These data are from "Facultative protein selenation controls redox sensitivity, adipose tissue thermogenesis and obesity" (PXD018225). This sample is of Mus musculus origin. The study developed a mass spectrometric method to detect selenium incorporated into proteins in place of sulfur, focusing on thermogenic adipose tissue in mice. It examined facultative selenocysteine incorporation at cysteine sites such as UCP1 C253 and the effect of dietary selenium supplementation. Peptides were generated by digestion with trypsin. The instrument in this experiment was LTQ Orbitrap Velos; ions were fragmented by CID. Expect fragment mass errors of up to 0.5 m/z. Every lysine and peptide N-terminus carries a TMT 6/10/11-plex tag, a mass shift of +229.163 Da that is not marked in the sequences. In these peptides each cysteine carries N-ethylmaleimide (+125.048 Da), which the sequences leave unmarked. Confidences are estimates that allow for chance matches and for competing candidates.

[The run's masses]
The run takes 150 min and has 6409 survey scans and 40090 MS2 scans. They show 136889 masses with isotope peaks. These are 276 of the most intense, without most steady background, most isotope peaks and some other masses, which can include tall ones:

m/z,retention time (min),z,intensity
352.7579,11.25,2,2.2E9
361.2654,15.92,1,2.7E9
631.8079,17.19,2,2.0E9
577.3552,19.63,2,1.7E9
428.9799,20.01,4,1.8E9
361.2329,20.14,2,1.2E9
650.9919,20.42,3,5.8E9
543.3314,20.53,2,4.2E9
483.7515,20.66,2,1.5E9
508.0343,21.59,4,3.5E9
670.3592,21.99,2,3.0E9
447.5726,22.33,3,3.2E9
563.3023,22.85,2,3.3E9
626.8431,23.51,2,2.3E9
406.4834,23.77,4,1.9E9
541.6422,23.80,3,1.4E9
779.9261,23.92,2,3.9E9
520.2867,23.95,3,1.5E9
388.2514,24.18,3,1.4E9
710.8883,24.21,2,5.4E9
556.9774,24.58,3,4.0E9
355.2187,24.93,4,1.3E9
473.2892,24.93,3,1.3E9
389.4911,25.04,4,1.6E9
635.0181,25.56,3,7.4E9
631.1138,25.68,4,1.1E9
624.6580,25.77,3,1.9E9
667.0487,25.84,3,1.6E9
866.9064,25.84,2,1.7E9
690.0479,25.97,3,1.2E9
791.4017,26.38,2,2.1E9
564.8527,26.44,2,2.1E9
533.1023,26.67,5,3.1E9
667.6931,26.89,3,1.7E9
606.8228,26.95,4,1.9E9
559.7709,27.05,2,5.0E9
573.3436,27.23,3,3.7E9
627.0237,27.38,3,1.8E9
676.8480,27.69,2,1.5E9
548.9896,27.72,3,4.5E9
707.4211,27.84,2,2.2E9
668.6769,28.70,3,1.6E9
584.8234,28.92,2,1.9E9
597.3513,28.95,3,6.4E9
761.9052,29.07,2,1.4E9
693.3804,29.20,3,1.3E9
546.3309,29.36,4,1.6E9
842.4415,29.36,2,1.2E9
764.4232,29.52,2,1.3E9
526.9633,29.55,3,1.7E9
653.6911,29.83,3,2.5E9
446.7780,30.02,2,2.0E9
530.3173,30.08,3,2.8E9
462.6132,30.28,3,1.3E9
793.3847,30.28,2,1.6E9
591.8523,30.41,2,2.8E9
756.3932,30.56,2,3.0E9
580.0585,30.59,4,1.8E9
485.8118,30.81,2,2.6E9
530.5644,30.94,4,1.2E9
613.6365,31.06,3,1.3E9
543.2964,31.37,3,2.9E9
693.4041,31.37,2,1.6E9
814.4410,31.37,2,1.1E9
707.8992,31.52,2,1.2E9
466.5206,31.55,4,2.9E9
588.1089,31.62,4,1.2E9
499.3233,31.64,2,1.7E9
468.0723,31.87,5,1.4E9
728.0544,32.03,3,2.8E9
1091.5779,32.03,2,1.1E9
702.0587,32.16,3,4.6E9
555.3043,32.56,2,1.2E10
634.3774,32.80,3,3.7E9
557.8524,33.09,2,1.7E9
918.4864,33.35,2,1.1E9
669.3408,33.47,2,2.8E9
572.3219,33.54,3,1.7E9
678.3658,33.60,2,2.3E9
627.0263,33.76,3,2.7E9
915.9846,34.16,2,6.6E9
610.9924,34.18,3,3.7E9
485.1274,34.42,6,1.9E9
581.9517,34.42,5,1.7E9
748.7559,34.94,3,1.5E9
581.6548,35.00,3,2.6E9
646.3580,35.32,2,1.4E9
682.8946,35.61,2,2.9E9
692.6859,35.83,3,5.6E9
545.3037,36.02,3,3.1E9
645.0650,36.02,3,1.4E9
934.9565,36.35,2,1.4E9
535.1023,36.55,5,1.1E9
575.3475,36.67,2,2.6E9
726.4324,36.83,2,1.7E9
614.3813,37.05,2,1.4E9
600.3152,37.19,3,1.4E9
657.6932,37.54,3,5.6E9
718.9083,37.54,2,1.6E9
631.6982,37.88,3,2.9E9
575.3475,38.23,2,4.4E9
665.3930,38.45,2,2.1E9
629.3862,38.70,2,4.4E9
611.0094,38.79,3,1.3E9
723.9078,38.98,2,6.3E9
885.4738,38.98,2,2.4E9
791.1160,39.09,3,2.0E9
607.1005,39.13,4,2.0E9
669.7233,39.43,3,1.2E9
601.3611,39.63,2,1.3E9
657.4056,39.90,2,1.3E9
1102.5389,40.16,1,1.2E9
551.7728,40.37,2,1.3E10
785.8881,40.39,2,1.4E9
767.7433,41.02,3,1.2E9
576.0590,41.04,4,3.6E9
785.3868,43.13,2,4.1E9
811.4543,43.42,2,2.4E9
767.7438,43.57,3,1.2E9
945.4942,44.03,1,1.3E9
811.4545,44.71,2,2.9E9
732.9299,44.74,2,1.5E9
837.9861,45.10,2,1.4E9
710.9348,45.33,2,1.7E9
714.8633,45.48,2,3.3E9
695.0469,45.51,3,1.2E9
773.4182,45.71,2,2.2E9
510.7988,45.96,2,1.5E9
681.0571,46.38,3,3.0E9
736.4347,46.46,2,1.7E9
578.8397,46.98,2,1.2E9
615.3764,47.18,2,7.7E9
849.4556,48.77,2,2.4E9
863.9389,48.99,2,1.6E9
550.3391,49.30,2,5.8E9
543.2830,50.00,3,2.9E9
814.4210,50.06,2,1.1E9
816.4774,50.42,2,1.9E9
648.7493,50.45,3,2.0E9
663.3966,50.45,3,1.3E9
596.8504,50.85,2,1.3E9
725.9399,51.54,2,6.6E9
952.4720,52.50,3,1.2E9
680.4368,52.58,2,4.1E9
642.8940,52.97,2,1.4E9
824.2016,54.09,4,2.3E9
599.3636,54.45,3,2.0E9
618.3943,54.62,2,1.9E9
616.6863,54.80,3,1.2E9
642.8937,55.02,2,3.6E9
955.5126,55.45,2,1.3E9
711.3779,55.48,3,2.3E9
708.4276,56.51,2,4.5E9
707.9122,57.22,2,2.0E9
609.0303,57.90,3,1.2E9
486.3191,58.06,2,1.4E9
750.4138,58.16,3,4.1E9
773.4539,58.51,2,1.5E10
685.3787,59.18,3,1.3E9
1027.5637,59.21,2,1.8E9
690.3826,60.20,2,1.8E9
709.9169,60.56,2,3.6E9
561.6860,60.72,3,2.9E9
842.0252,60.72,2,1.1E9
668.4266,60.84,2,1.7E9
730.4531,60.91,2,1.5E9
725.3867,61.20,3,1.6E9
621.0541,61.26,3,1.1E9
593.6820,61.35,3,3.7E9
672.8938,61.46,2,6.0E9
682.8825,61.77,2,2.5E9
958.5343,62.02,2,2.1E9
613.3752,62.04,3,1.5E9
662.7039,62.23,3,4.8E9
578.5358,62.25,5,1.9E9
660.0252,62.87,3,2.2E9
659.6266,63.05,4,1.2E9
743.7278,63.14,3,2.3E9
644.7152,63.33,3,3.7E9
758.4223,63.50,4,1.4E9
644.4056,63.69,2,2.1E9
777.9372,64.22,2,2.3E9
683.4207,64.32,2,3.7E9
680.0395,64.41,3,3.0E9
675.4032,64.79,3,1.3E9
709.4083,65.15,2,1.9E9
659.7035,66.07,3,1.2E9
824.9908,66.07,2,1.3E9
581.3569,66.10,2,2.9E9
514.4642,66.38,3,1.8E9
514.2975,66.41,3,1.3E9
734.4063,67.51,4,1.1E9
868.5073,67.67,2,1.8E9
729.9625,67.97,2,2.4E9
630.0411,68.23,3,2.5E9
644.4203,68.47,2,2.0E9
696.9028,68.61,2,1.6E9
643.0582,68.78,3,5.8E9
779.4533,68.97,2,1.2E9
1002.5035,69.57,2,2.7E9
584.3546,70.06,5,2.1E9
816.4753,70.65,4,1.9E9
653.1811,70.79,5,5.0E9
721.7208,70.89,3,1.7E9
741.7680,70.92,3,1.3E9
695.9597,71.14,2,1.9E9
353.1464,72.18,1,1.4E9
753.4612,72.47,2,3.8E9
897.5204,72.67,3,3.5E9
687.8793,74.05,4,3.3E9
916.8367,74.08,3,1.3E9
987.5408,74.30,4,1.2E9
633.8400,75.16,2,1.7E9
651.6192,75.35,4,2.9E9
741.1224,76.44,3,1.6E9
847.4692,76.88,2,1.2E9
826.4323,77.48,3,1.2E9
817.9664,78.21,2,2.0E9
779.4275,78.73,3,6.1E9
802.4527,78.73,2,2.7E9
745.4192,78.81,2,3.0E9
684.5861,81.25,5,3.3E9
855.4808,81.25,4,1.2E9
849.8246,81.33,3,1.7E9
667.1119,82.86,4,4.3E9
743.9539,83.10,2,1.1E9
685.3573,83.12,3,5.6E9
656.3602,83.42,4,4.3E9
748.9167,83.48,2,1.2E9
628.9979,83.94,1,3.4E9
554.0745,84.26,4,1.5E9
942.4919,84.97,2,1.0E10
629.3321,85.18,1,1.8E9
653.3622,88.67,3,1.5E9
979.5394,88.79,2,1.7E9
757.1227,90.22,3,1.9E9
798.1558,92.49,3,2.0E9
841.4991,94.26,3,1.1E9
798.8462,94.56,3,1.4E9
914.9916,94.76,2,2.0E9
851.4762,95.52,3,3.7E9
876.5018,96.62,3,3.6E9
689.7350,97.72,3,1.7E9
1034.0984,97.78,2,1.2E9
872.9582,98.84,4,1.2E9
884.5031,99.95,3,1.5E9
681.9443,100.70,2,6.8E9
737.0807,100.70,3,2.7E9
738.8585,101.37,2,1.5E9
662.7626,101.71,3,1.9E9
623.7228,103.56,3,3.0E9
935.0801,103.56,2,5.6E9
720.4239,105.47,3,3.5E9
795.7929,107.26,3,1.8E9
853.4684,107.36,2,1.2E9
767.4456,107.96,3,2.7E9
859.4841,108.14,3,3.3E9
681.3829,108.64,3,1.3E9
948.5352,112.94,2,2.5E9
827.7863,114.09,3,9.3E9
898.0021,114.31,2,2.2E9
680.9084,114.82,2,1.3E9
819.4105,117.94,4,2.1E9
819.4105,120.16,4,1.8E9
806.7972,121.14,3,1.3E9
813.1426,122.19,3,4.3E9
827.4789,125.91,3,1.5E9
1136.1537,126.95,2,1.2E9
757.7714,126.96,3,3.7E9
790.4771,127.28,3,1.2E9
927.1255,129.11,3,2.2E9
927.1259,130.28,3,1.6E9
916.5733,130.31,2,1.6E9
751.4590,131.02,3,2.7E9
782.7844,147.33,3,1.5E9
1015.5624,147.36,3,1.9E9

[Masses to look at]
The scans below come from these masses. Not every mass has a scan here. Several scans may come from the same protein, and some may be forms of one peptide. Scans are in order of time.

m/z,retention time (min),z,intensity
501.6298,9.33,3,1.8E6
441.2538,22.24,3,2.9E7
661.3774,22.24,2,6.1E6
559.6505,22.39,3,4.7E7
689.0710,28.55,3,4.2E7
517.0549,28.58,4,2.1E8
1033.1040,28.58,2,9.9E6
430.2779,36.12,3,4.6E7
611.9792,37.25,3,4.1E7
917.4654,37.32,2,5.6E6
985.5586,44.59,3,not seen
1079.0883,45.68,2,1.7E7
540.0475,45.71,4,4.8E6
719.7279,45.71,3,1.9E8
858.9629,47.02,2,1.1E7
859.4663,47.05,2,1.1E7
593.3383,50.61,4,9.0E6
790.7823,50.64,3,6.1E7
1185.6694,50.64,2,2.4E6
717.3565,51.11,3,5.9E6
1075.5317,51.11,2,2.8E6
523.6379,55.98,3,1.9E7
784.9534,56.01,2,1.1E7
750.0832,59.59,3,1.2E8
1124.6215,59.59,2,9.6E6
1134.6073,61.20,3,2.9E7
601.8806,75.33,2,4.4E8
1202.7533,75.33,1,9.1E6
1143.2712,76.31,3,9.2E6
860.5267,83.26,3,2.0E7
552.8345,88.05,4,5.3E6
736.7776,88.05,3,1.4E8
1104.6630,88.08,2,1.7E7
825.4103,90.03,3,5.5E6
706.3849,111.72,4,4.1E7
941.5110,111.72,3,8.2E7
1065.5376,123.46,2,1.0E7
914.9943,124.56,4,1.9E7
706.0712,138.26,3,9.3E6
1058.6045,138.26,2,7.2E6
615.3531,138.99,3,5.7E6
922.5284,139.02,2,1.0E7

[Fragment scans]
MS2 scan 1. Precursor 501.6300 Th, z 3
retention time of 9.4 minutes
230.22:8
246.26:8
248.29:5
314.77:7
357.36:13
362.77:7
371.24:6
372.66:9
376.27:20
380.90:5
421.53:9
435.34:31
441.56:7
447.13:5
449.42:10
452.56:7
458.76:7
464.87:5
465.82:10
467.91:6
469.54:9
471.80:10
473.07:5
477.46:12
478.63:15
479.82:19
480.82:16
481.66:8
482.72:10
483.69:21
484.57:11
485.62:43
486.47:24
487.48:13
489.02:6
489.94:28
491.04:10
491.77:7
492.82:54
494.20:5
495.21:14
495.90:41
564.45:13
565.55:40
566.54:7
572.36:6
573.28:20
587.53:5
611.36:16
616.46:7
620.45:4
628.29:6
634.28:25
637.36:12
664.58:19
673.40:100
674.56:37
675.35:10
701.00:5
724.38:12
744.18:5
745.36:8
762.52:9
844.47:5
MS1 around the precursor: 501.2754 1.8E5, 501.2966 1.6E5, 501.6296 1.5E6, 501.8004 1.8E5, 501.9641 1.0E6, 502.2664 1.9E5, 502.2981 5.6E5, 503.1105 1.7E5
Peak annotations:
| m/z | ion |
|---|---|
| 314.77 | b3^2+ |
| 371.24 | b4^2+ |
| 376.27 | y1 |
| 435.34 | b5^2+ |
| 495.21 | y6^2+ |
| 564.45 | b7^2+ |
| 611.36 | b3-NH3 |
| 628.29 | b3 |
| 634.28 | y3 |
| 762.52 | y4 |
Sequence: RQNLQEEK, probability 99%

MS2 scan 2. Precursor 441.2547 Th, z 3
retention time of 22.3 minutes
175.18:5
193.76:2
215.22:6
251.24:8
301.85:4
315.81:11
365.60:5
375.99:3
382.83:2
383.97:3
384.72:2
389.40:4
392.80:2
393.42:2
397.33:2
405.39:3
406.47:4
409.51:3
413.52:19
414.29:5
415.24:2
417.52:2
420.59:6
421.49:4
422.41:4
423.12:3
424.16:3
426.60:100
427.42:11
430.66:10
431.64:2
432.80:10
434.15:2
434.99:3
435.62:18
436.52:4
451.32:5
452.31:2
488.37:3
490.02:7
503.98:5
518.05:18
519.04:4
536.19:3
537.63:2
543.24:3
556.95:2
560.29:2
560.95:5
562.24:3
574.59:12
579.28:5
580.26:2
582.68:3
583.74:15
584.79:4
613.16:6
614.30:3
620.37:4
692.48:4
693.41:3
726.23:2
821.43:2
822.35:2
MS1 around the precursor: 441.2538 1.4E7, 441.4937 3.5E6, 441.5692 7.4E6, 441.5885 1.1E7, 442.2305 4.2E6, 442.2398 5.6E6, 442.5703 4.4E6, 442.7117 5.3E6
Peak annotations:
| m/z | ion |
|---|---|
| 175.18 | y1 |
| 251.24 | b2^2+ |
| 315.81 | b3^2+ |
| 435.62 | precursor-H2O^3+ |
| 451.32 | y3 |
| 518.05 | b6^2+ |
| 574.59 | b7^2+ |
| 579.28 | y4 |
| 580.26 | y4 iso1 |
| 692.48 | y5 |
| 821.43 | y6 |
Sequence: RDELQYLR, probability 99%

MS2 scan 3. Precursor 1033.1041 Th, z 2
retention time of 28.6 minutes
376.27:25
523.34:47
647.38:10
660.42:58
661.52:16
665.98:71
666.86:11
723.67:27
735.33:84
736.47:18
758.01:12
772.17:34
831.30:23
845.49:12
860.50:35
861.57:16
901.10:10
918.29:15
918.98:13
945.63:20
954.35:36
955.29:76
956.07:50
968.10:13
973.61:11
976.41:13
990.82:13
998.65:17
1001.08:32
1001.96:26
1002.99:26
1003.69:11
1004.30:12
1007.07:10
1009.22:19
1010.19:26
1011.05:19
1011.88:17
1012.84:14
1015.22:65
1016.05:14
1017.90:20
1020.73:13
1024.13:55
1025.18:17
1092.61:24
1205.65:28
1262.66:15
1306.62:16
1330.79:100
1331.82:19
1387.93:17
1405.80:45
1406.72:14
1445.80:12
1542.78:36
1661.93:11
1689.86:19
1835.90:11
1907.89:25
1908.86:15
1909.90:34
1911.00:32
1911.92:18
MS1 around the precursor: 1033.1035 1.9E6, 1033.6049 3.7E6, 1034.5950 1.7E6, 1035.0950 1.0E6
Peak annotations:
| m/z | ion |
|---|---|
| 376.27 | y1 or a2 |
| 523.34 | y2 |
| 660.42 | y3 |
| 661.52 | y3 iso1 |
| 665.98 | y7^2+ |
| 723.67 | y8^2+ |
| 735.33 | b5 |
| 736.47 | b5 iso1 |
| 772.17 | b10^2+ |
| 845.49 | b11^2+ |
| 860.50 | y5 |
| 861.57 | y5 iso1 |
| 973.61 | y6 |
| 1024.13 | precursor-H2O^2+ |
| 1092.61 | b6 |
| 1205.65 | b7 |
| 1306.62 | b8 |
| 1330.79 | y7 |
| 1331.82 | y7 iso1 |
| 1405.80 | b9 |
| 1406.72 | b9 iso1 |
| 1445.80 | y8 |
| 1542.78 | b10 |
| 1661.93 | y10 |
| 1689.86 | b11 |
Sequence: SSSEDKITVHFK, probability 99%

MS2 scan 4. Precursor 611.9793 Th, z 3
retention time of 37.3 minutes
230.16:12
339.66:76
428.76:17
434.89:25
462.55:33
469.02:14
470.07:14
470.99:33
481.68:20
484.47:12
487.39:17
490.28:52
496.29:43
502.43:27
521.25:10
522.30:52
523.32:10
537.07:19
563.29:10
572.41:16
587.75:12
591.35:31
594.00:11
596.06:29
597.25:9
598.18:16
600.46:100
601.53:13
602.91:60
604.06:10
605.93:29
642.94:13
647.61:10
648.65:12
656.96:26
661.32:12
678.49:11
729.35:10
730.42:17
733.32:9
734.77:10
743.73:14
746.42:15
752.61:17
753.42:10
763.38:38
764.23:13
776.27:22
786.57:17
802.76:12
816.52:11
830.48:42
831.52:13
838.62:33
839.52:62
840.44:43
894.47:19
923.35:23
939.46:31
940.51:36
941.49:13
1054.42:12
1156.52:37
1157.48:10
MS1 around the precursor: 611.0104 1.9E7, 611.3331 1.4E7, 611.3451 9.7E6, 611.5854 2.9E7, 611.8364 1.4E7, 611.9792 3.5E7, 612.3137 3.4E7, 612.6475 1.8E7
Peak annotations:
| m/z | ion |
|---|---|
| 339.66 | y5^2+ |
| 470.99 | y7^2+ |
| 521.25 | b6^2+ |
| 522.30 | y4 |
| 523.32 | y4 iso1 |
| 572.41 | a3 |
| 600.46 | b3 |
| 601.53 | b3 iso1 |
| 605.93 | precursor-H2O^3+ |
| 656.96 | b8^2+ |
| 661.32 | y5-NH3 |
| 678.49 | y5 |
| 746.42 | y11^2+ or b4-NH3 |
| 763.38 | b4 |
| 764.23 | b4 iso1 |
| 830.48 | b11^2+ |
| 894.47 | b5 |
| 940.51 | y7 |
| 941.49 | y7 iso1 |
| 1156.52 | b7 |
| 1157.48 | b7 iso1 |
Sequence: LQEYMFDRPYSR, probability 99%

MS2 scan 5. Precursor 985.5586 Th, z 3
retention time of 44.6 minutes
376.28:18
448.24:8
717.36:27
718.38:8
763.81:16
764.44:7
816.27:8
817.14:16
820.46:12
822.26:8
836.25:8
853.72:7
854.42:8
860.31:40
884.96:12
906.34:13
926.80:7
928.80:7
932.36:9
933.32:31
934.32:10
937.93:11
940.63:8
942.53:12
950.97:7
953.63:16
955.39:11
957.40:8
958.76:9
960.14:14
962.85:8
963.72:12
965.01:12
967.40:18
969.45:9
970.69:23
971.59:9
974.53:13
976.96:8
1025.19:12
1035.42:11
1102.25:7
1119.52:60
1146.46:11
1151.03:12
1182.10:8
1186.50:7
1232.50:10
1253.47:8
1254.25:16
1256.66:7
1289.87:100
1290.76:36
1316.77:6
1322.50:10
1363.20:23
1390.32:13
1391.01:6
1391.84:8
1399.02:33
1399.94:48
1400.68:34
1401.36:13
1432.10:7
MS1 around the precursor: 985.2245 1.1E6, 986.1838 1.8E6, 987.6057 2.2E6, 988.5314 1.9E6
Peak annotations:
| m/z | ion |
|---|---|
| 376.28 | y1 |
| 448.24 | b2 |
| 717.36 | y4 |
| 718.38 | y4 iso1 |
| 836.25 | y17^3+ |
| 860.31 | b18^3+ |
| 906.34 | b7 |
| 940.63 | b14^2+ |
| 950.97 | y11-H2O^2+ |
| 960.14 | y11^2+ |
| 1035.42 | b8 |
| 1119.52 | b15^2+ |
| 1146.46 | y14^2+ |
| 1182.10 | y15^2+ |
| 1232.50 | b17^2+ |
| 1289.87 | b18^2+ |
| 1322.50 | b11 |
| 1432.10 | y6 |
Sequence: FAGSAGWEGTESLKKPEDK at M+1, probability 99%

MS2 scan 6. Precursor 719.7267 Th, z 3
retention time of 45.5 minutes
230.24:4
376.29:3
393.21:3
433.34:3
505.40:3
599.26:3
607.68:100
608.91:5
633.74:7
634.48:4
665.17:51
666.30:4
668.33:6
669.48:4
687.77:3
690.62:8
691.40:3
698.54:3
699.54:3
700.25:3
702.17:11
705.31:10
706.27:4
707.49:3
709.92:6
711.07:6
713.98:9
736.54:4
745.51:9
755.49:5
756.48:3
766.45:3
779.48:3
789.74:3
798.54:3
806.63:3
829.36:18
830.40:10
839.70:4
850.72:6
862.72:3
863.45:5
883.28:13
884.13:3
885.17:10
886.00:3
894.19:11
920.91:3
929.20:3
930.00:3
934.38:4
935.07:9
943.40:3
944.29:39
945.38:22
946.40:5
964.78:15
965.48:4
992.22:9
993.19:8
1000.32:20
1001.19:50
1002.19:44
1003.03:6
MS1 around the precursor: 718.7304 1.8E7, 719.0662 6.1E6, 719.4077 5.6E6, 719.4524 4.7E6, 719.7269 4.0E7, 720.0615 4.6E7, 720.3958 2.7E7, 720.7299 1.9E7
Peak annotations:
| m/z | ion |
|---|---|
| 393.21 | b1 |
| 599.26 | a3 |
| 607.68 | y9^2+ |
| 665.17 | y10^2+ |
| 668.33 | y6 |
| 702.17 | b8^2+ |
| 745.51 | b9^2+ |
| 755.49 | y7 |
| 756.48 | y7 iso1 |
| 829.36 | b5 |
| 830.40 | b5 iso1 |
| 883.28 | y14^2+ |
| 894.19 | b12^2+ |
| 943.40 | b13^2+ |
| 944.29 | b6 |
| 945.38 | b6 iso1 |
| 992.22 | b14^2+ |
Sequence: YSFSDDTKSPLSVPR, probability 99%

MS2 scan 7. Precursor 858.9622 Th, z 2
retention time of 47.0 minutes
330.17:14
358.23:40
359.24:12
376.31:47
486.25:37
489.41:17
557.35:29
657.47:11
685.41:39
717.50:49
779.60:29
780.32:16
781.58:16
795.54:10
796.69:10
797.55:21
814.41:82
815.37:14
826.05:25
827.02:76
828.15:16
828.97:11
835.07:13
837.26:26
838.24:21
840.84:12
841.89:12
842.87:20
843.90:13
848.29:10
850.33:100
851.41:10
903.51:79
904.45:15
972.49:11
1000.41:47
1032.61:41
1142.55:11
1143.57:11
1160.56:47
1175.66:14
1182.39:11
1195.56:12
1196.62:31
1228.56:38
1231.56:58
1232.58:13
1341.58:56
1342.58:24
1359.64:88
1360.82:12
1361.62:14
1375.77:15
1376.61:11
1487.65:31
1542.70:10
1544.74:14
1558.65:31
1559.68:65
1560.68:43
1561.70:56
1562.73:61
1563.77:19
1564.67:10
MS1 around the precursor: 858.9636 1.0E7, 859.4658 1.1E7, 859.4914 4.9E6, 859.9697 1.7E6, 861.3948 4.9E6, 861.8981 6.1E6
Peak annotations:
| m/z | ion |
|---|---|
| 330.17 | a1 |
| 358.23 | b1 |
| 376.31 | y1 |
| 486.25 | b2 |
| 489.41 | y2 |
| 557.35 | b3 |
| 685.41 | b4 |
| 717.50 | y3 |
| 814.41 | b5 |
| 815.37 | b5 iso1 |
| 850.33 | precursor-H2O^2+ |
| 903.51 | y4 |
| 904.45 | y4 iso1 |
| 972.49 | a6 |
| 1000.41 | b6 |
| 1032.61 | y5 |
| 1142.55 | y6-H2O |
| 1143.57 | y6-NH3 |
| 1160.56 | y6 |
| 1228.56 | b7 |
| 1231.56 | y7 |
| 1232.58 | y7 iso1 |
| 1341.58 | b8 |
| 1342.58 | b8 iso1 |
| 1359.64 | y8 |
| 1360.82 | y8 iso1 |
Sequence: QQAQEWCIK, probability 99%

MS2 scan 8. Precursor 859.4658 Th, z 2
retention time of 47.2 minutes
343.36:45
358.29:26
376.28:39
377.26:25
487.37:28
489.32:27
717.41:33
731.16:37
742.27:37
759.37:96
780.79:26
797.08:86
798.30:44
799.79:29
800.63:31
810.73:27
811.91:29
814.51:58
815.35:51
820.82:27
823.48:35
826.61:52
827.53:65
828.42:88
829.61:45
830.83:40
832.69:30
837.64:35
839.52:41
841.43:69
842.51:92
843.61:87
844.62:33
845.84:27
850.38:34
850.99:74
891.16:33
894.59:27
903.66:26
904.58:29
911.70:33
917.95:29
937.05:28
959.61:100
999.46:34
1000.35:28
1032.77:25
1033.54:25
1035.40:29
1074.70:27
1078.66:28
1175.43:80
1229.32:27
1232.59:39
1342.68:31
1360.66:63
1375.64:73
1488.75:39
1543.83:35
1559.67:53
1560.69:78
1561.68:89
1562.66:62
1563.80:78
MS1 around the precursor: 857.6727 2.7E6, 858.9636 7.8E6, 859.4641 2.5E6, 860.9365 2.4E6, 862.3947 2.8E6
Peak annotations:
| m/z | ion |
|---|---|
| 358.29 | b1 |
| 376.28 | y1 |
| 489.32 | y2 |
| 717.41 | y3 |
| 814.51 | b5 |
| 850.38 | precursor-H2O^2+ |
| 903.66 | y4 |
| 1032.77 | y5 |
Sequence: QQAQEWCIK at M+1, probability 80%; or other, probability 20%

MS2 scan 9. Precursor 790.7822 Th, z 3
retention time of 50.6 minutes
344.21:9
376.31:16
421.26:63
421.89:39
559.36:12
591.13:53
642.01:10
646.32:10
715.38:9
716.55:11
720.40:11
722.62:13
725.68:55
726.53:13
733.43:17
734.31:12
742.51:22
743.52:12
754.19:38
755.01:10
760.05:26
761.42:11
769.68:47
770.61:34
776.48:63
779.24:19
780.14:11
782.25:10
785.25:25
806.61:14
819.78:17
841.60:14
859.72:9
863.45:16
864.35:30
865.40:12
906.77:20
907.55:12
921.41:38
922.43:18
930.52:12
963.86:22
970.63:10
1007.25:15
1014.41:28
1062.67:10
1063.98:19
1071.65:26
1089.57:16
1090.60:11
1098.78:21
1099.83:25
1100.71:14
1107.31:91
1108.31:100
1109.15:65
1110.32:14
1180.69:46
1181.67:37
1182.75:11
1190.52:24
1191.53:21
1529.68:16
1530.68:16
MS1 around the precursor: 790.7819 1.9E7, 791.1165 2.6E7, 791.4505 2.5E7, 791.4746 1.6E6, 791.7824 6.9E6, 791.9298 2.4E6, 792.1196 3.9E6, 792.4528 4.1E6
Peak annotations:
| m/z | ion |
|---|---|
| 344.21 | b1 |
| 376.31 | y1 |
| 421.26 | y5^2+ |
| 559.36 | b3 |
| 591.13 | y8^2+ |
| 646.32 | b4 |
| 715.38 | b5-H2O |
| 716.55 | y11-H2O^2+ |
| 725.68 | y11^2+ |
| 733.43 | b5 |
| 742.51 | y4 |
| 743.52 | y4 iso1 |
| 754.19 | y12^2+ |
| 819.78 | y13^2+ |
| 841.60 | y5 |
| 863.45 | b15^2+ or y14^2+ |
| 864.35 | b6 |
| 865.40 | b6 iso1 |
| 906.77 | y15^2+ |
| 921.41 | b7 |
| 922.43 | b7 iso1 |
| 963.86 | y16^2+ |
| 970.63 | y6 |
| 1014.41 | y17^2+ |
| 1089.57 | b9 |
| 1090.60 | b9 iso1 |
| 1180.69 | y8 |
| 1181.67 | y8 iso1 |
| 1190.52 | b10 |
| 1191.53 | b10 iso1 |
| 1529.68 | b13 |
| 1530.68 | b13 iso1 |
Sequence: NTNSSMGPATPLEVPLRK, probability 99%

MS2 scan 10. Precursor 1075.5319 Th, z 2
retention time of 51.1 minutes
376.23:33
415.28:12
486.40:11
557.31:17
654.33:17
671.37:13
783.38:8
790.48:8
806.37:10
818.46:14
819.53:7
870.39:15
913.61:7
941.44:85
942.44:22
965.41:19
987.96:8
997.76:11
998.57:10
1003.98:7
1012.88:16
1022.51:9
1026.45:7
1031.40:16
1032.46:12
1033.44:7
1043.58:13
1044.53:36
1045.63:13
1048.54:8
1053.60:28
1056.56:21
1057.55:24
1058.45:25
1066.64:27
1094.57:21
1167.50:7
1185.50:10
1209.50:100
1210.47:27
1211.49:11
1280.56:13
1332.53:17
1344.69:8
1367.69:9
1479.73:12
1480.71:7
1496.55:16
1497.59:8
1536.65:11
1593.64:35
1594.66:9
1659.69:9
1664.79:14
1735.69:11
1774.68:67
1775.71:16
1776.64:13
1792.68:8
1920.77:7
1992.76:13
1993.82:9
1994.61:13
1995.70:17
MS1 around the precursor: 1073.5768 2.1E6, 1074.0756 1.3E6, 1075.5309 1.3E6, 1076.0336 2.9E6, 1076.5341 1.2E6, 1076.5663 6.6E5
Peak annotations:
| m/z | ion |
|---|---|
| 376.23 | y1 |
| 415.28 | b2 |
| 486.40 | b3 |
| 557.31 | b4 |
| 654.33 | y3 or b6-NH3 |
| 671.37 | b6 |
| 783.38 | y4 |
| 790.48 | a7 |
| 818.46 | b7 |
| 819.53 | b7 iso1 |
| 870.39 | y5 |
| 941.44 | y6 |
| 942.44 | y6 iso1 |
| 965.41 | b8 |
| 1056.56 | y7 |
| 1066.64 | precursor-H2O^2+ |
| 1094.57 | b9 |
| 1167.50 | y8-H2O |
| 1185.50 | y8 |
| 1209.50 | b10 |
| 1210.47 | b10 iso1 |
| 1280.56 | b11 |
| 1332.53 | y9 |
| 1367.69 | b12 |
| 1479.73 | y10 |
| 1480.71 | y10 iso1 |
| 1496.55 | b13 |
| 1497.59 | b13 iso1 |
| 1536.65 | y11 |
| 1593.64 | y12 |
| 1594.66 | y12 iso1 |
| 1659.69 | b14 |
| 1664.79 | y13 |
| 1735.69 | y14 |
| 1774.68 | b15 |
| 1775.71 | b15 iso1 |
Sequence: GQAAGGFFEDASEYDK, probability 99%

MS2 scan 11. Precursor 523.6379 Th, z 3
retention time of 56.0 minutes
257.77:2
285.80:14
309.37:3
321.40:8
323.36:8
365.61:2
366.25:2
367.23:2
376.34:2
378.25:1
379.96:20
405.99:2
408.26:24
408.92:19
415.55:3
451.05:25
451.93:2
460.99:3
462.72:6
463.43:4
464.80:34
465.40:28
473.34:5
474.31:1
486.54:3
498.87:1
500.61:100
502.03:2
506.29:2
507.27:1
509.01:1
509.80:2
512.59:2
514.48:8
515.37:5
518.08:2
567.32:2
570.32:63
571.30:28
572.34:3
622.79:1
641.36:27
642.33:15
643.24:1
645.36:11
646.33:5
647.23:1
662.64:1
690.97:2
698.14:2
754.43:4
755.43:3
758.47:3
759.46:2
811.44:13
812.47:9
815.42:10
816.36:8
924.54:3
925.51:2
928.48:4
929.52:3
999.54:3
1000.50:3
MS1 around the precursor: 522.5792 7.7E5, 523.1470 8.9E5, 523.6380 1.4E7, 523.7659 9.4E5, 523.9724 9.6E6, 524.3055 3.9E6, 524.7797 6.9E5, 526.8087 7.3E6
Peak annotations:
| m/z | ion |
|---|---|
| 285.80 | y5^2+ |
| 321.40 | y6^2+ |
| 323.36 | b3^2+ |
| 367.23 | b1 |
| 379.96 | b4^2+ |
| 408.26 | b5^2+ |
| 462.72 | y9^2+ |
| 464.80 | b6^2+ |
| 473.34 | y4 |
| 474.31 | y4 iso1 |
| 500.61 | b7^2+ |
| 570.32 | y5 |
| 571.30 | y5 iso1 |
| 641.36 | y6 |
| 642.33 | y6 iso1 |
| 645.36 | b3 |
| 646.33 | b3 iso1 |
| 754.43 | y7 |
| 758.47 | b4 |
| 811.44 | y8 |
| 815.42 | b5 |
| 924.54 | y9 |
| 928.48 | b6 |
| 999.54 | b7 |
Sequence: HFMLGIAPNLAR, probability 99%

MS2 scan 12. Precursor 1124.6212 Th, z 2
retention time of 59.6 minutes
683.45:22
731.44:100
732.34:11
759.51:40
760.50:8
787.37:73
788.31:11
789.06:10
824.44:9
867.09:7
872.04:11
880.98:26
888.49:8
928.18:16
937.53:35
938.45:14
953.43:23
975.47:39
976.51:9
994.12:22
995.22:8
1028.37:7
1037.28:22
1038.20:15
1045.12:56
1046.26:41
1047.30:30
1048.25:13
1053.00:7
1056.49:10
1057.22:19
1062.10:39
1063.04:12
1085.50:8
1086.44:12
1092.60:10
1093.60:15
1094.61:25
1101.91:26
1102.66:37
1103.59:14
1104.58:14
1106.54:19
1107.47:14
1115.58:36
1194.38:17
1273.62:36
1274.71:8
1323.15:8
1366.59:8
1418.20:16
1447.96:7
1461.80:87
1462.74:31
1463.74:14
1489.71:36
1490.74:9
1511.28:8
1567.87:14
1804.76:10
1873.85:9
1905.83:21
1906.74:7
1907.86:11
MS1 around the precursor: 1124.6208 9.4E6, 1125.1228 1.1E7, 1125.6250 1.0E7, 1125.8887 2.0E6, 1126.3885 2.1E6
Peak annotations:
| m/z | ion |
|---|---|
| 731.44 | y11^2+ |
| 759.51 | y7 |
| 760.50 | y7 iso1 |
| 787.37 | b4 |
| 788.31 | b4 iso1 |
| 789.06 | y12^2+ |
| 824.44 | b10^2+ |
| 880.98 | b11^2+ |
| 888.49 | y8 |
| 937.53 | b12^2+ |
| 953.43 | y14^2+ |
| 975.47 | y9 |
| 976.51 | y9 iso1 |
| 994.12 | b13^2+ |
| 1086.44 | y10-H2O |
| 1104.58 | y10 |
| 1115.58 | precursor-H2O^2+ |
| 1273.62 | b6 |
| 1274.71 | b6 iso1 |
| 1461.80 | y11 |
| 1462.74 | y11 iso1 |
| 1489.71 | b8 |
| 1490.74 | b8 iso1 |
| 1804.76 | y13 |
| 1873.85 | b12 |
| 1905.83 | y14 |
| 1906.74 | y14 iso1 |
Sequence: ITCDKESEGTLLLSR, probability 99%

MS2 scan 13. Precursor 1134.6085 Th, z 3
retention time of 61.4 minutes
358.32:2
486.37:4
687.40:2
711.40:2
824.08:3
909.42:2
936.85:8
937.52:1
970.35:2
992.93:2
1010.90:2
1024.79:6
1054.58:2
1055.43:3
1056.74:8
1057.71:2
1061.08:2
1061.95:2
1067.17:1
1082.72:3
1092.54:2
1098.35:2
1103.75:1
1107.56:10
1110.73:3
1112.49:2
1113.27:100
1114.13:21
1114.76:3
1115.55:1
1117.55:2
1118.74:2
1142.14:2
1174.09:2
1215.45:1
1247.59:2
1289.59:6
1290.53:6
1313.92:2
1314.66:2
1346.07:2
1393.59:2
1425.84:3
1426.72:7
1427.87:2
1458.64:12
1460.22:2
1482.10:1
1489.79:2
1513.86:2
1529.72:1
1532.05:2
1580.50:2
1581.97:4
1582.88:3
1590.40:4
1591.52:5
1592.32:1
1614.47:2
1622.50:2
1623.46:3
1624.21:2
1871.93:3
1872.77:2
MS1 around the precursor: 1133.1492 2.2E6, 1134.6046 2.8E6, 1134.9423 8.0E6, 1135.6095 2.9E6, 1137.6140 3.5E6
Peak annotations:
| m/z | ion |
|---|---|
| 358.32 | b1 |
| 486.37 | b2 |
| 711.40 | b4 |
| 824.08 | y12^2+ |
| 936.85 | y14^2+ |
| 1054.58 | b7 |
| 1055.43 | y9 |
| 1056.74 | b14^2+ |
| 1289.59 | y11 |
| 1346.07 | y21^2+ |
| 1458.64 | y23^2+ |
| 1871.93 | y14 |
| 1872.77 | y14 iso1 |
Sequence: QQPQPFVQSM(+15.99)LPQKPHFGAVEETFR at M+1, probability 90%

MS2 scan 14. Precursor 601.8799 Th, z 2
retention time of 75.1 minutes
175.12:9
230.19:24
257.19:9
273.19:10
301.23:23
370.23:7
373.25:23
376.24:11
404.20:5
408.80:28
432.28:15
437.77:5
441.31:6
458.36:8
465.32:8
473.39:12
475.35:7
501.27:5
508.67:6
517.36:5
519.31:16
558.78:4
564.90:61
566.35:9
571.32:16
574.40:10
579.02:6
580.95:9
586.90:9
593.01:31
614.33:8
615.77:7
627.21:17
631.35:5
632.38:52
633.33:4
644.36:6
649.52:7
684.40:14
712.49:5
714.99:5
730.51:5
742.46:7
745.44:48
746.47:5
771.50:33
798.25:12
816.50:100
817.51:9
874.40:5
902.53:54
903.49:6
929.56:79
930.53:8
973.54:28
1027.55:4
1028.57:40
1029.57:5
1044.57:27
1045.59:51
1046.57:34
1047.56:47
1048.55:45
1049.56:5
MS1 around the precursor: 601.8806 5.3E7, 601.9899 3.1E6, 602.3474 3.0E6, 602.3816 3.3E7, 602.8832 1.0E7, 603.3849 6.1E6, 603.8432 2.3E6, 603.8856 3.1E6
Peak annotations:
| m/z | ion |
|---|---|
| 175.12 | y1 |
| 257.19 | y2-NH3 |
| 273.19 | a1 |
| 301.23 | b1 |
| 370.23 | y3-NH3 |
| 404.20 | a2 |
| 432.28 | b2 |
| 441.31 | y4-NH3 |
| 458.36 | y4 |
| 501.27 | b3-H2O |
| 519.31 | b3 |
| 571.32 | y5 |
| 593.01 | precursor-H2O^2+ |
| 614.33 | b4-H2O |
| 632.38 | b4 |
| 633.33 | b4 iso1 |
| 684.40 | y6 |
| 745.44 | b5 |
| 746.47 | b5 iso1 |
| 771.50 | y7 |
| 816.50 | b6 |
| 817.51 | b6 iso1 |
| 902.53 | y8 |
| 903.49 | y8 iso1 |
| 929.56 | b7 |
| 930.53 | b7 iso1 |
| 1028.57 | b8 |
| 1029.57 | b8 iso1 |
Sequence: AMSIIALVR, probability 99%

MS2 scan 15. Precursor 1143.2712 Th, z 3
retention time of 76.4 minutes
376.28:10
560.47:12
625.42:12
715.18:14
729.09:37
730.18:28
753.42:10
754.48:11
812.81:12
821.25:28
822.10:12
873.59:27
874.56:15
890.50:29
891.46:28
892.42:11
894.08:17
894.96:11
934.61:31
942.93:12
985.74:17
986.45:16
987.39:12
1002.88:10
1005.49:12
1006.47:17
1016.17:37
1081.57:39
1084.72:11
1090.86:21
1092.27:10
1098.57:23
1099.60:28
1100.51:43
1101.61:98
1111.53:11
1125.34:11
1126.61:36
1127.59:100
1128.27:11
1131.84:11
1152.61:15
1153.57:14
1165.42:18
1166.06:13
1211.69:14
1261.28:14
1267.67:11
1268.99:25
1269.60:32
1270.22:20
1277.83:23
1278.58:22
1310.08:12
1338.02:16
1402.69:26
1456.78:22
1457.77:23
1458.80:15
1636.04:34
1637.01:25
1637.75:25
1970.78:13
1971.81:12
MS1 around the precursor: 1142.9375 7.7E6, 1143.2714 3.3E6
Peak annotations:
| m/z | ion |
|---|---|
| 376.28 | y1 |
| 753.42 | y4 |
| 821.25 | b11^2+ |
| 873.59 | b4 |
| 874.56 | b4 iso1 |
| 890.50 | y5 |
| 934.61 | b13^2+ |
| 985.74 | y14^2+ |
| 1005.49 | y6 |
| 1016.17 | b14^2+ |
| 1081.57 | b15^2+ |
| 1098.57 | b6 |
| 1152.61 | y7 |
| 1165.42 | y17^2+ |
| 1211.69 | b17^2+ |
| 1269.60 | b18^2+ |
| 1277.83 | y19^2+ |
| 1338.02 | b19^2+ |
| 1457.77 | b9 |
| 1458.80 | b9 iso1 |
Sequence: ASQKPQPN(+0.98)FPSPEYMIFDHEFTK at M+1, probability 50%; or ASQKPQ(+0.98)PNFPSPEYMIFDHEFTK at M+1, probability 20%; or ASQ(+0.98)KPQPNFPSPEYMIFDHEFTK at M+1, probability 10%; or ASQKPQPNFPSPEYMIFDHEFTK at M+2, probability 10%
A deamidated peptide is hard to tell from a heavier isotope of the unmodified one.

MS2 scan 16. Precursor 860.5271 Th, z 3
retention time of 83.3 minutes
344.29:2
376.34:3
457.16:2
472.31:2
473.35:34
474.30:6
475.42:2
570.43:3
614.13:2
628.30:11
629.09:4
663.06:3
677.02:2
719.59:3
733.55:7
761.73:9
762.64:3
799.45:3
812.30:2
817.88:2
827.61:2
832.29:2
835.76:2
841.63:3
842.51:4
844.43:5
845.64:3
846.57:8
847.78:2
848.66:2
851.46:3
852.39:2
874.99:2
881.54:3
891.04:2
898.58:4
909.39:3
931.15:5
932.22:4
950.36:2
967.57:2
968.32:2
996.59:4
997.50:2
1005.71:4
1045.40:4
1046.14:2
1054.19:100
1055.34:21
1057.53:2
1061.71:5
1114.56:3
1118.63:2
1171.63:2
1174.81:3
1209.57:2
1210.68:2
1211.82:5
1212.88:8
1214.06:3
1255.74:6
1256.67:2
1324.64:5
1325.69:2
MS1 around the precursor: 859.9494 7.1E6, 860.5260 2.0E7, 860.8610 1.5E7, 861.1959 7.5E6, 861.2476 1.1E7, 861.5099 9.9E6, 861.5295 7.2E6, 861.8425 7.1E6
Peak annotations:
| m/z | ion |
|---|---|
| 376.34 | y1 |
| 473.35 | y2 |
| 474.30 | y2 iso1 |
| 628.30 | b7^2+ |
| 663.06 | y10^2+ |
| 733.55 | b9^2+ |
| 761.73 | b10^2+ |
| 799.45 | b5 |
| 841.63 | y11^2+ |
| 881.54 | b6-NH3 |
| 898.58 | b6 |
| 931.15 | b13^2+ |
| 1005.71 | y14^2+ |
| 1054.19 | b15^2+ |
| 1057.53 | y7 |
| 1114.56 | y8 |
| 1255.74 | b7 |
| 1256.67 | b7 iso1 |
| 1324.64 | y10 |
| 1325.69 | y10 iso1 |
Sequence: NILTQVKPLGPQLMDPK, probability 99%

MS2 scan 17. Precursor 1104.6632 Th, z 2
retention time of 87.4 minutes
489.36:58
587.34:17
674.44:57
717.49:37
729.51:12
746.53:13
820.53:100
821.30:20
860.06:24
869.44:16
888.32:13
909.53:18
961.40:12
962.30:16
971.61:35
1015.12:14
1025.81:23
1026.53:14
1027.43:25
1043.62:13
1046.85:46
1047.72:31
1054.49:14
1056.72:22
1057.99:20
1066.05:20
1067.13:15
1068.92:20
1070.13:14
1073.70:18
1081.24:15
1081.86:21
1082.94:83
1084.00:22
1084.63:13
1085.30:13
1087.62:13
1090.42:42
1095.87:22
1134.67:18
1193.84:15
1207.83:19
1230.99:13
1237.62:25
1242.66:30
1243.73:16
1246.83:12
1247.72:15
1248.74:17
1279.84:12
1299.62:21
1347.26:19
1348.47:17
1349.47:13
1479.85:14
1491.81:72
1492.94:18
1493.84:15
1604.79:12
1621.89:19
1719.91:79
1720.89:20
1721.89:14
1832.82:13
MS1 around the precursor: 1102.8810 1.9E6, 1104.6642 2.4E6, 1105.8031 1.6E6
Peak annotations:
| m/z | ion |
|---|---|
| 489.36 | y2 |
| 587.34 | b1 or y3-NH3 |
| 717.49 | y4 |
| 729.51 | b3 |
| 746.53 | b9^2+ |
| 961.40 | y6 |
| 971.61 | b5 |
| 1095.87 | precursor-H2O^2+ |
| 1134.67 | b6 |
| 1237.62 | y8 |
| 1247.72 | b7 |
| 1479.85 | y10 |
| 1491.81 | b9 |
| 1492.94 | b9 iso1 |
| 1604.79 | b10 or y12-NH3 |
| 1621.89 | y12 |
| 1719.91 | b11 |
| 1720.89 | b11 iso1 |
Sequence: KAALEYLEDIDLK, probability 99%

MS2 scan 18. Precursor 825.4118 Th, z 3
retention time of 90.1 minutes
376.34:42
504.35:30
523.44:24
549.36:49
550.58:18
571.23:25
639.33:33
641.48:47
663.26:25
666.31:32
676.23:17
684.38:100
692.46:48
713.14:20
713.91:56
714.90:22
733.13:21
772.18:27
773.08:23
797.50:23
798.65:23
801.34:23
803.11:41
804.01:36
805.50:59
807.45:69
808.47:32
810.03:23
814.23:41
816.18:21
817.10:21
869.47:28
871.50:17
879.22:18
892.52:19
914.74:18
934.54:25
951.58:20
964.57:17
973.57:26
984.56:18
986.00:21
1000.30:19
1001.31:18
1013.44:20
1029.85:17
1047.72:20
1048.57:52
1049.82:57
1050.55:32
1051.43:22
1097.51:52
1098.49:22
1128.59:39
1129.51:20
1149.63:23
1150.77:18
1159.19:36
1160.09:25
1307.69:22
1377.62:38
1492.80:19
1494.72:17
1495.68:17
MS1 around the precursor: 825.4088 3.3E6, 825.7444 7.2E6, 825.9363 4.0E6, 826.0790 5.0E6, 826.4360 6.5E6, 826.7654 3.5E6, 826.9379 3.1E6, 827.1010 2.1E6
Peak annotations:
| m/z | ion |
|---|---|
| 376.34 | y1 |
| 504.35 | y2 |
| 549.36 | y6^2+ |
| 641.48 | y3 |
| 663.26 | y7^2+ |
| 692.46 | b3 |
| 713.91 | y8^2+ |
| 805.50 | b4 |
| 869.47 | y4 |
| 964.57 | y12-H2O^2+ |
| 973.57 | y12^2+ |
| 986.00 | b12^2+ |
| 1048.57 | b6 |
| 1049.82 | b13^2+ |
| 1097.51 | y6 |
| 1098.49 | y6 iso1 |
| 1149.63 | b7 |
| 1150.77 | b7 iso1 |
| 1377.62 | b8 |
Sequence: WLYIQDTCPMCHQK, probability 99%

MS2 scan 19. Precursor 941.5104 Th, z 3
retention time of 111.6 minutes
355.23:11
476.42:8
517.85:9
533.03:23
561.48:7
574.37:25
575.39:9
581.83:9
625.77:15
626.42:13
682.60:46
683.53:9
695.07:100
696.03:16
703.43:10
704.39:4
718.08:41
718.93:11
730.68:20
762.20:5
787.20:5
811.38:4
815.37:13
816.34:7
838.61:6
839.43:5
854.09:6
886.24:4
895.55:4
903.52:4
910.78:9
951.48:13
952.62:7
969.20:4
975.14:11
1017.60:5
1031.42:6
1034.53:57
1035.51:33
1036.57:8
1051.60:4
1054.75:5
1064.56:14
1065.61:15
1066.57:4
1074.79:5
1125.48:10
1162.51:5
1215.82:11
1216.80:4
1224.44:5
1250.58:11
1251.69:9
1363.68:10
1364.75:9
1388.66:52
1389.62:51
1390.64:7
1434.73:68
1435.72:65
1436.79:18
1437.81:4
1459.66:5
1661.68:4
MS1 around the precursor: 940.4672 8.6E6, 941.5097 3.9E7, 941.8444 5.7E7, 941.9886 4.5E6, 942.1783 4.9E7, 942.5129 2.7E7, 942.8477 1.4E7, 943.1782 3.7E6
Peak annotations:
| m/z | ion |
|---|---|
| 476.42 | b6^2+ |
| 517.85 | y7^2+ |
| 533.03 | b7^2+ |
| 574.37 | y3 |
| 575.39 | y3 iso1 |
| 581.83 | y8^2+ |
| 625.77 | b9^2+ |
| 682.60 | b10^2+ |
| 695.07 | y10^2+ |
| 703.43 | y4 |
| 704.39 | y4 iso1 |
| 718.08 | b11^2+ |
| 730.68 | y11^2+ |
| 951.48 | b6 |
| 952.62 | b6 iso1 |
| 1017.60 | y7-NH3 |
| 1034.53 | y7 |
| 1035.51 | y7 iso1 |
| 1051.60 | b17-H2O^2+ |
| 1064.56 | b7 |
| 1125.48 | b18^2+ |
| 1162.51 | y8 |
| 1215.82 | y20^2+ |
| 1250.58 | b9 |
| 1251.69 | b9 iso1 |
| 1363.68 | b10 |
| 1364.75 | b10 iso1 |
| 1388.66 | y10 |
| 1389.62 | y10 iso1 |
| 1434.73 | b11 |
| 1435.72 | b11 iso1 |
| 1459.66 | y11 |
Sequence: YMNSLLIGELAPEQPSFEPTK, probability 99%

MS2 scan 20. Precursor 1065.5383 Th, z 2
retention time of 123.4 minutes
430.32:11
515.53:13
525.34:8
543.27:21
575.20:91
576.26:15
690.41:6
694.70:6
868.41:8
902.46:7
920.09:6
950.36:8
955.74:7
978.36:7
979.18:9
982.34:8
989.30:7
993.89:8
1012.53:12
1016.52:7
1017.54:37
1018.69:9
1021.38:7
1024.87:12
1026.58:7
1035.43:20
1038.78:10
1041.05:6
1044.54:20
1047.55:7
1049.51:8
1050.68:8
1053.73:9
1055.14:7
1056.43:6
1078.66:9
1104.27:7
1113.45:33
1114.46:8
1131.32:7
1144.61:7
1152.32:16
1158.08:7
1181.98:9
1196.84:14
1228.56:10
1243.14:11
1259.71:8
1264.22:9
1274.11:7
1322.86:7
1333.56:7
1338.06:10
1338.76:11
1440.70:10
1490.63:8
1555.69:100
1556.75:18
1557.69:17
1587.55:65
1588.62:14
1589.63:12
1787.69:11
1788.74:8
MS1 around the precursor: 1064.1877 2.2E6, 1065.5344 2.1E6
Peak annotations:
| m/z | ion |
|---|---|
| 430.32 | b2 |
| 525.34 | b3-H2O |
| 543.27 | b3 |
| 575.20 | y5 |
| 576.26 | y5 iso1 |
| 690.41 | y6 |
| 902.46 | b6 |
| 1017.54 | b7 |
| 1018.69 | b7 iso1 |
| 1056.43 | precursor-H2O^2+ |
| 1113.45 | y9 |
| 1114.46 | y9 iso1 |
| 1228.56 | y10 |
| 1440.70 | b10 |
| 1490.63 | y12 |
| 1555.69 | b11 |
| 1556.75 | b11 iso1 |
| 1587.55 | y13 |
| 1588.62 | y13 iso1 |
| 1787.69 | y15 |
| 1788.74 | y15 iso1 |
Sequence: ISIPYVDFFEDPSSER, probability 99%

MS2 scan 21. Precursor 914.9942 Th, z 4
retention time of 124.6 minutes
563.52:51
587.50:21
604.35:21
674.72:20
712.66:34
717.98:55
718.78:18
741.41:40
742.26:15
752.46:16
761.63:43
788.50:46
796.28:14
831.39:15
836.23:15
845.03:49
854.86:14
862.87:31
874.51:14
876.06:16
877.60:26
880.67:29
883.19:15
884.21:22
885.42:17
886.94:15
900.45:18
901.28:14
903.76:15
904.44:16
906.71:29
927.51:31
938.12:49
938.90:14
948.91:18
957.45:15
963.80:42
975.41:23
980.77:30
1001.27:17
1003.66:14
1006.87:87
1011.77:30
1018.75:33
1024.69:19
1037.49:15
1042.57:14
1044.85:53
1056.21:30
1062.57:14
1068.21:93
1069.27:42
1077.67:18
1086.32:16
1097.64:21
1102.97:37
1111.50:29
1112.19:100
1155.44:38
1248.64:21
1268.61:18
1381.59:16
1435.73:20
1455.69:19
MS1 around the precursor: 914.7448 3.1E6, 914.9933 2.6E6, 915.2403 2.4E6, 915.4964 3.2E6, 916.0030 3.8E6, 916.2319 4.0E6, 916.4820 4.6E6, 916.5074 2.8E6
Peak annotations:
| m/z | ion |
|---|---|
| 604.35 | y3 |
| 717.98 | y11^2+ |
| 761.63 | y12^2+ |
| 788.50 | b12^2+ |
| 845.03 | b13^2+ |
| 880.67 | b14^2+ |
| 938.12 | b15^2+ |
| 948.91 | y15^2+ |
| 980.77 | y6 |
| 1011.77 | b16^2+ |
| 1068.21 | b17^2+ |
| 1097.64 | y18^2+ |
| 1111.50 | b18^2+ |
Sequence: LVQHPELSNSQLLADFLSPNGGETQFLDK at M+1, probability 65%; or other, probability 35%

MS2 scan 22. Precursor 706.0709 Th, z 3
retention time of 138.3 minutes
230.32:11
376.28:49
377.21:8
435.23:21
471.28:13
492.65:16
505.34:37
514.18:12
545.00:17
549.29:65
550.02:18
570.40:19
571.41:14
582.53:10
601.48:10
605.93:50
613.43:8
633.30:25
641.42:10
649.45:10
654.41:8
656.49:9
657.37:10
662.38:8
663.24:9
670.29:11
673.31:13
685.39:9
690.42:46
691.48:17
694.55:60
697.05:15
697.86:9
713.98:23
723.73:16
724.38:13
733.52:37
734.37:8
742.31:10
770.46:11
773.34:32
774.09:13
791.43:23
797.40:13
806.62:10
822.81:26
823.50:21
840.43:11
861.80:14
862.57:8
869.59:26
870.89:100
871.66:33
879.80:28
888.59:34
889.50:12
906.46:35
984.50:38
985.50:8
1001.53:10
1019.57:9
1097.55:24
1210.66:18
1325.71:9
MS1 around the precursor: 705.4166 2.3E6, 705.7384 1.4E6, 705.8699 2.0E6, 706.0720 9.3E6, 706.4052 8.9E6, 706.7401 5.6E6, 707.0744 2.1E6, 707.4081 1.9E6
Peak annotations:
| m/z | ion |
|---|---|
| 376.28 | y1 |
| 377.21 | y1 iso1 |
| 492.65 | b7^2+ |
| 505.34 | y2 |
| 549.29 | b8^2+ |
| 605.93 | b9^2+ |
| 633.30 | y3 |
| 654.41 | b10-H2O^2+ |
| 657.37 | b4 |
| 663.24 | b10^2+ |
| 673.31 | y4-NH3 |
| 690.42 | y4 |
| 691.48 | y4 iso1 |
| 713.98 | b11^2+ |
| 733.52 | b12-H2O^2+ |
| 742.31 | b12^2+ |
| 770.46 | b5 |
| 791.43 | y5 |
| 797.40 | b13-H2O^2+ |
| 806.62 | b13^2+ |
| 869.59 | b6 |
| 870.89 | b14^2+ |
| 906.46 | y6 |
| 984.50 | b7 |
| 985.50 | b7 iso1 |
| 1001.53 | y7-H2O |
| 1019.57 | y7 |
| 1097.55 | b8 |
| 1210.66 | b9 |
| 1325.71 | b10 |
Sequence: ALQDLVDLLDTGQEK, probability 99%

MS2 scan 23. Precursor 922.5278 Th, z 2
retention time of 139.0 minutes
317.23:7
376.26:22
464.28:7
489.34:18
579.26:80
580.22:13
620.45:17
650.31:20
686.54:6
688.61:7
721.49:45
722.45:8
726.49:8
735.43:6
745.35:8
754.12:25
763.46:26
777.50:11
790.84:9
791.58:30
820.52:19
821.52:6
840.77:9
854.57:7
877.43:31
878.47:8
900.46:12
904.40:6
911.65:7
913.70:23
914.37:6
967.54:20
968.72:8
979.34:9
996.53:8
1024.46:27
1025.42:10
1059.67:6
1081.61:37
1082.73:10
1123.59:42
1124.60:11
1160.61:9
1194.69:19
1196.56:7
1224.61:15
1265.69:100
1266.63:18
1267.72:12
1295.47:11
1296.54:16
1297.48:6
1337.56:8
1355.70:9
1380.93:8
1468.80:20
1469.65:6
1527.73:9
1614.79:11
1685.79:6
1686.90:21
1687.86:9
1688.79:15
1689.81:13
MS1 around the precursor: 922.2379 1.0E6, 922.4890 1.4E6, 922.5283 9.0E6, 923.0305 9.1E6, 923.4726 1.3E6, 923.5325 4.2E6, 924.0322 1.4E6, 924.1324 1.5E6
Peak annotations:
| m/z | ion |
|---|---|
| 317.23 | b1 |
| 376.26 | y1 |
| 464.28 | b2 |
| 489.34 | y2 |
| 579.26 | b3 |
| 580.22 | b3 iso1 |
| 620.45 | y3 |
| 650.31 | b4 |
| 721.49 | y4 |
| 722.45 | y4 iso1 |
| 735.43 | a5 |
| 745.35 | b5-H2O |
| 763.46 | b5 |
| 820.52 | y5 |
| 821.52 | y5 iso1 |
| 877.43 | b6 |
| 878.47 | b6 iso1 |
| 913.70 | precursor-H2O^2+ |
| 967.54 | y6 |
| 968.72 | y6 iso1 |
| 996.53 | a7 |
| 1024.46 | b7 |
| 1025.42 | b7 iso1 |
| 1081.61 | y7 |
| 1082.73 | y7 iso1 |
| 1123.59 | b8 |
| 1124.60 | b8 iso1 |
| 1194.69 | y8 |
| 1196.56 | a9 |
| 1224.61 | b9 |
| 1265.69 | y9 |
| 1266.63 | y9 iso1 |
| 1355.70 | b10 |
| 1380.93 | y10 |
| 1468.80 | b11 |
| 1469.65 | b11 iso1 |
| 1527.73 | y11 |
Sequence: SFDALNFVTMLK, probability 99%

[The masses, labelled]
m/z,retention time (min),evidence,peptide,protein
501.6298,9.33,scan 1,RQNLQEEK,Faf2
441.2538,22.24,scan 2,RDELQYLR,Snx14
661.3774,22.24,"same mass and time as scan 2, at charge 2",RDELQYLR,Snx14
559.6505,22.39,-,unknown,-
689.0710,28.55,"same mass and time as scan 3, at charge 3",SSSEDKITVHFK,Fdx1
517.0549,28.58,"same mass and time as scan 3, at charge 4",SSSEDKITVHFK,Fdx1
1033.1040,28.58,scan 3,SSSEDKITVHFK,Fdx1
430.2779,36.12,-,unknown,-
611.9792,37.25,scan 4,LQEYMFDRPYSR,Oma1
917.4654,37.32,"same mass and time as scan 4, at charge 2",LQEYMFDRPYSR,Oma1
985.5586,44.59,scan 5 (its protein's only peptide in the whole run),FAGSAGWEGTESLKKPEDK at M+1,Ik (rests on one peptide)
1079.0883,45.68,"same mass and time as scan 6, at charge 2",YSFSDDTKSPLSVPR,Sorbs1
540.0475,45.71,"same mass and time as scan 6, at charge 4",YSFSDDTKSPLSVPR,Sorbs1
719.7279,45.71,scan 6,YSFSDDTKSPLSVPR,Sorbs1
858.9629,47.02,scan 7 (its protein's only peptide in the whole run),QQAQEWCIK,Aagab (rests on one peptide)
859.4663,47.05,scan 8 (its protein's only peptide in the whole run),QQAQEWCIK at M+1 (uncertain),"Aagab, if the peptide is right (rests on one peptide)"
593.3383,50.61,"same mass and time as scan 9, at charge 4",NTNSSMGPATPLEVPLRK,Tdrkh
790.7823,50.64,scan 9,NTNSSMGPATPLEVPLRK,Tdrkh
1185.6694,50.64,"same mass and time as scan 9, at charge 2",NTNSSMGPATPLEVPLRK,Tdrkh
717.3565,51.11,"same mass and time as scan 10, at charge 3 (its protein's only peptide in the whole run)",GQAAGGFFEDASEYDK,Ddx27 (rests on one peptide)
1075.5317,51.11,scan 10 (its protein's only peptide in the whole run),GQAAGGFFEDASEYDK,Ddx27 (rests on one peptide)
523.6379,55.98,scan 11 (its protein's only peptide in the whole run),HFMLGIAPNLAR,Glce (rests on one peptide)
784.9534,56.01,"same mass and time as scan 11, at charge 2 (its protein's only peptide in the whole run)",HFMLGIAPNLAR,Glce (rests on one peptide)
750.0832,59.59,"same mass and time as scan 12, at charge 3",ITCDKESEGTLLLSR,Tdrkh
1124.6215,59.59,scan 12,ITCDKESEGTLLLSR,Tdrkh
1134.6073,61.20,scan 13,QQPQPFVQSM(+15.99)LPQKPHFGAVEETFR at M+1,Hsdl2
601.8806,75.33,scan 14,AMSIIALVR,Tmem135
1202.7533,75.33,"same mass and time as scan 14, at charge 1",AMSIIALVR,Tmem135
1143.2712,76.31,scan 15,ASQKPQPN(+0.98)FPSPEYMIFDHEFTK at M+1 (uncertain),Uso1
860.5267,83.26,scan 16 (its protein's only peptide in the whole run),NILTQVKPLGPQLMDPK,Cdsn (rests on one peptide)
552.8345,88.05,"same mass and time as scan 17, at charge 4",KAALEYLEDIDLK,Prxl2a
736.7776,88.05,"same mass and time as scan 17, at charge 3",KAALEYLEDIDLK,Prxl2a
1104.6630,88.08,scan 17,KAALEYLEDIDLK,Prxl2a
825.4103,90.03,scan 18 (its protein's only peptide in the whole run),WLYIQDTCPMCHQK,Rnf139 (rests on one peptide)
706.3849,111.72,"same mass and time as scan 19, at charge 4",YMNSLLIGELAPEQPSFEPTK,Fads1
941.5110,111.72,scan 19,YMNSLLIGELAPEQPSFEPTK,Fads1
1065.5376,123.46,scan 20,ISIPYVDFFEDPSSER,Snx14
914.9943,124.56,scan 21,LVQHPELSNSQLLADFLSPNGGETQFLDK at M+1 (uncertain),"Snx14, if the peptide is right"
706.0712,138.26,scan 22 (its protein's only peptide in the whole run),ALQDLVDLLDTGQEK,Syne1 (rests on one peptide)
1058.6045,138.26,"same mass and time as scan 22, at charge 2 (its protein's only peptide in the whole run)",ALQDLVDLLDTGQEK,Syne1 (rests on one peptide)
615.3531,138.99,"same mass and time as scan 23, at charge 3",SFDALNFVTMLK,Ythdc2
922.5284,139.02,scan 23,SFDALNFVTMLK,Ythdc2

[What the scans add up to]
- Scans 2 and 20: 2 peptides of Sorting nexin-14 (Snx14, Q8BHY8). These scans cover residues 265-272 and 585-600 of its 964 residues. Scan 21 may belong here too.
- Scans 9 and 12: 2 peptides of Tudor and KH domain-containing protein (Tdrkh, Q80VL1). These scans cover residues 158-172 and 239-256 of its 560 residues.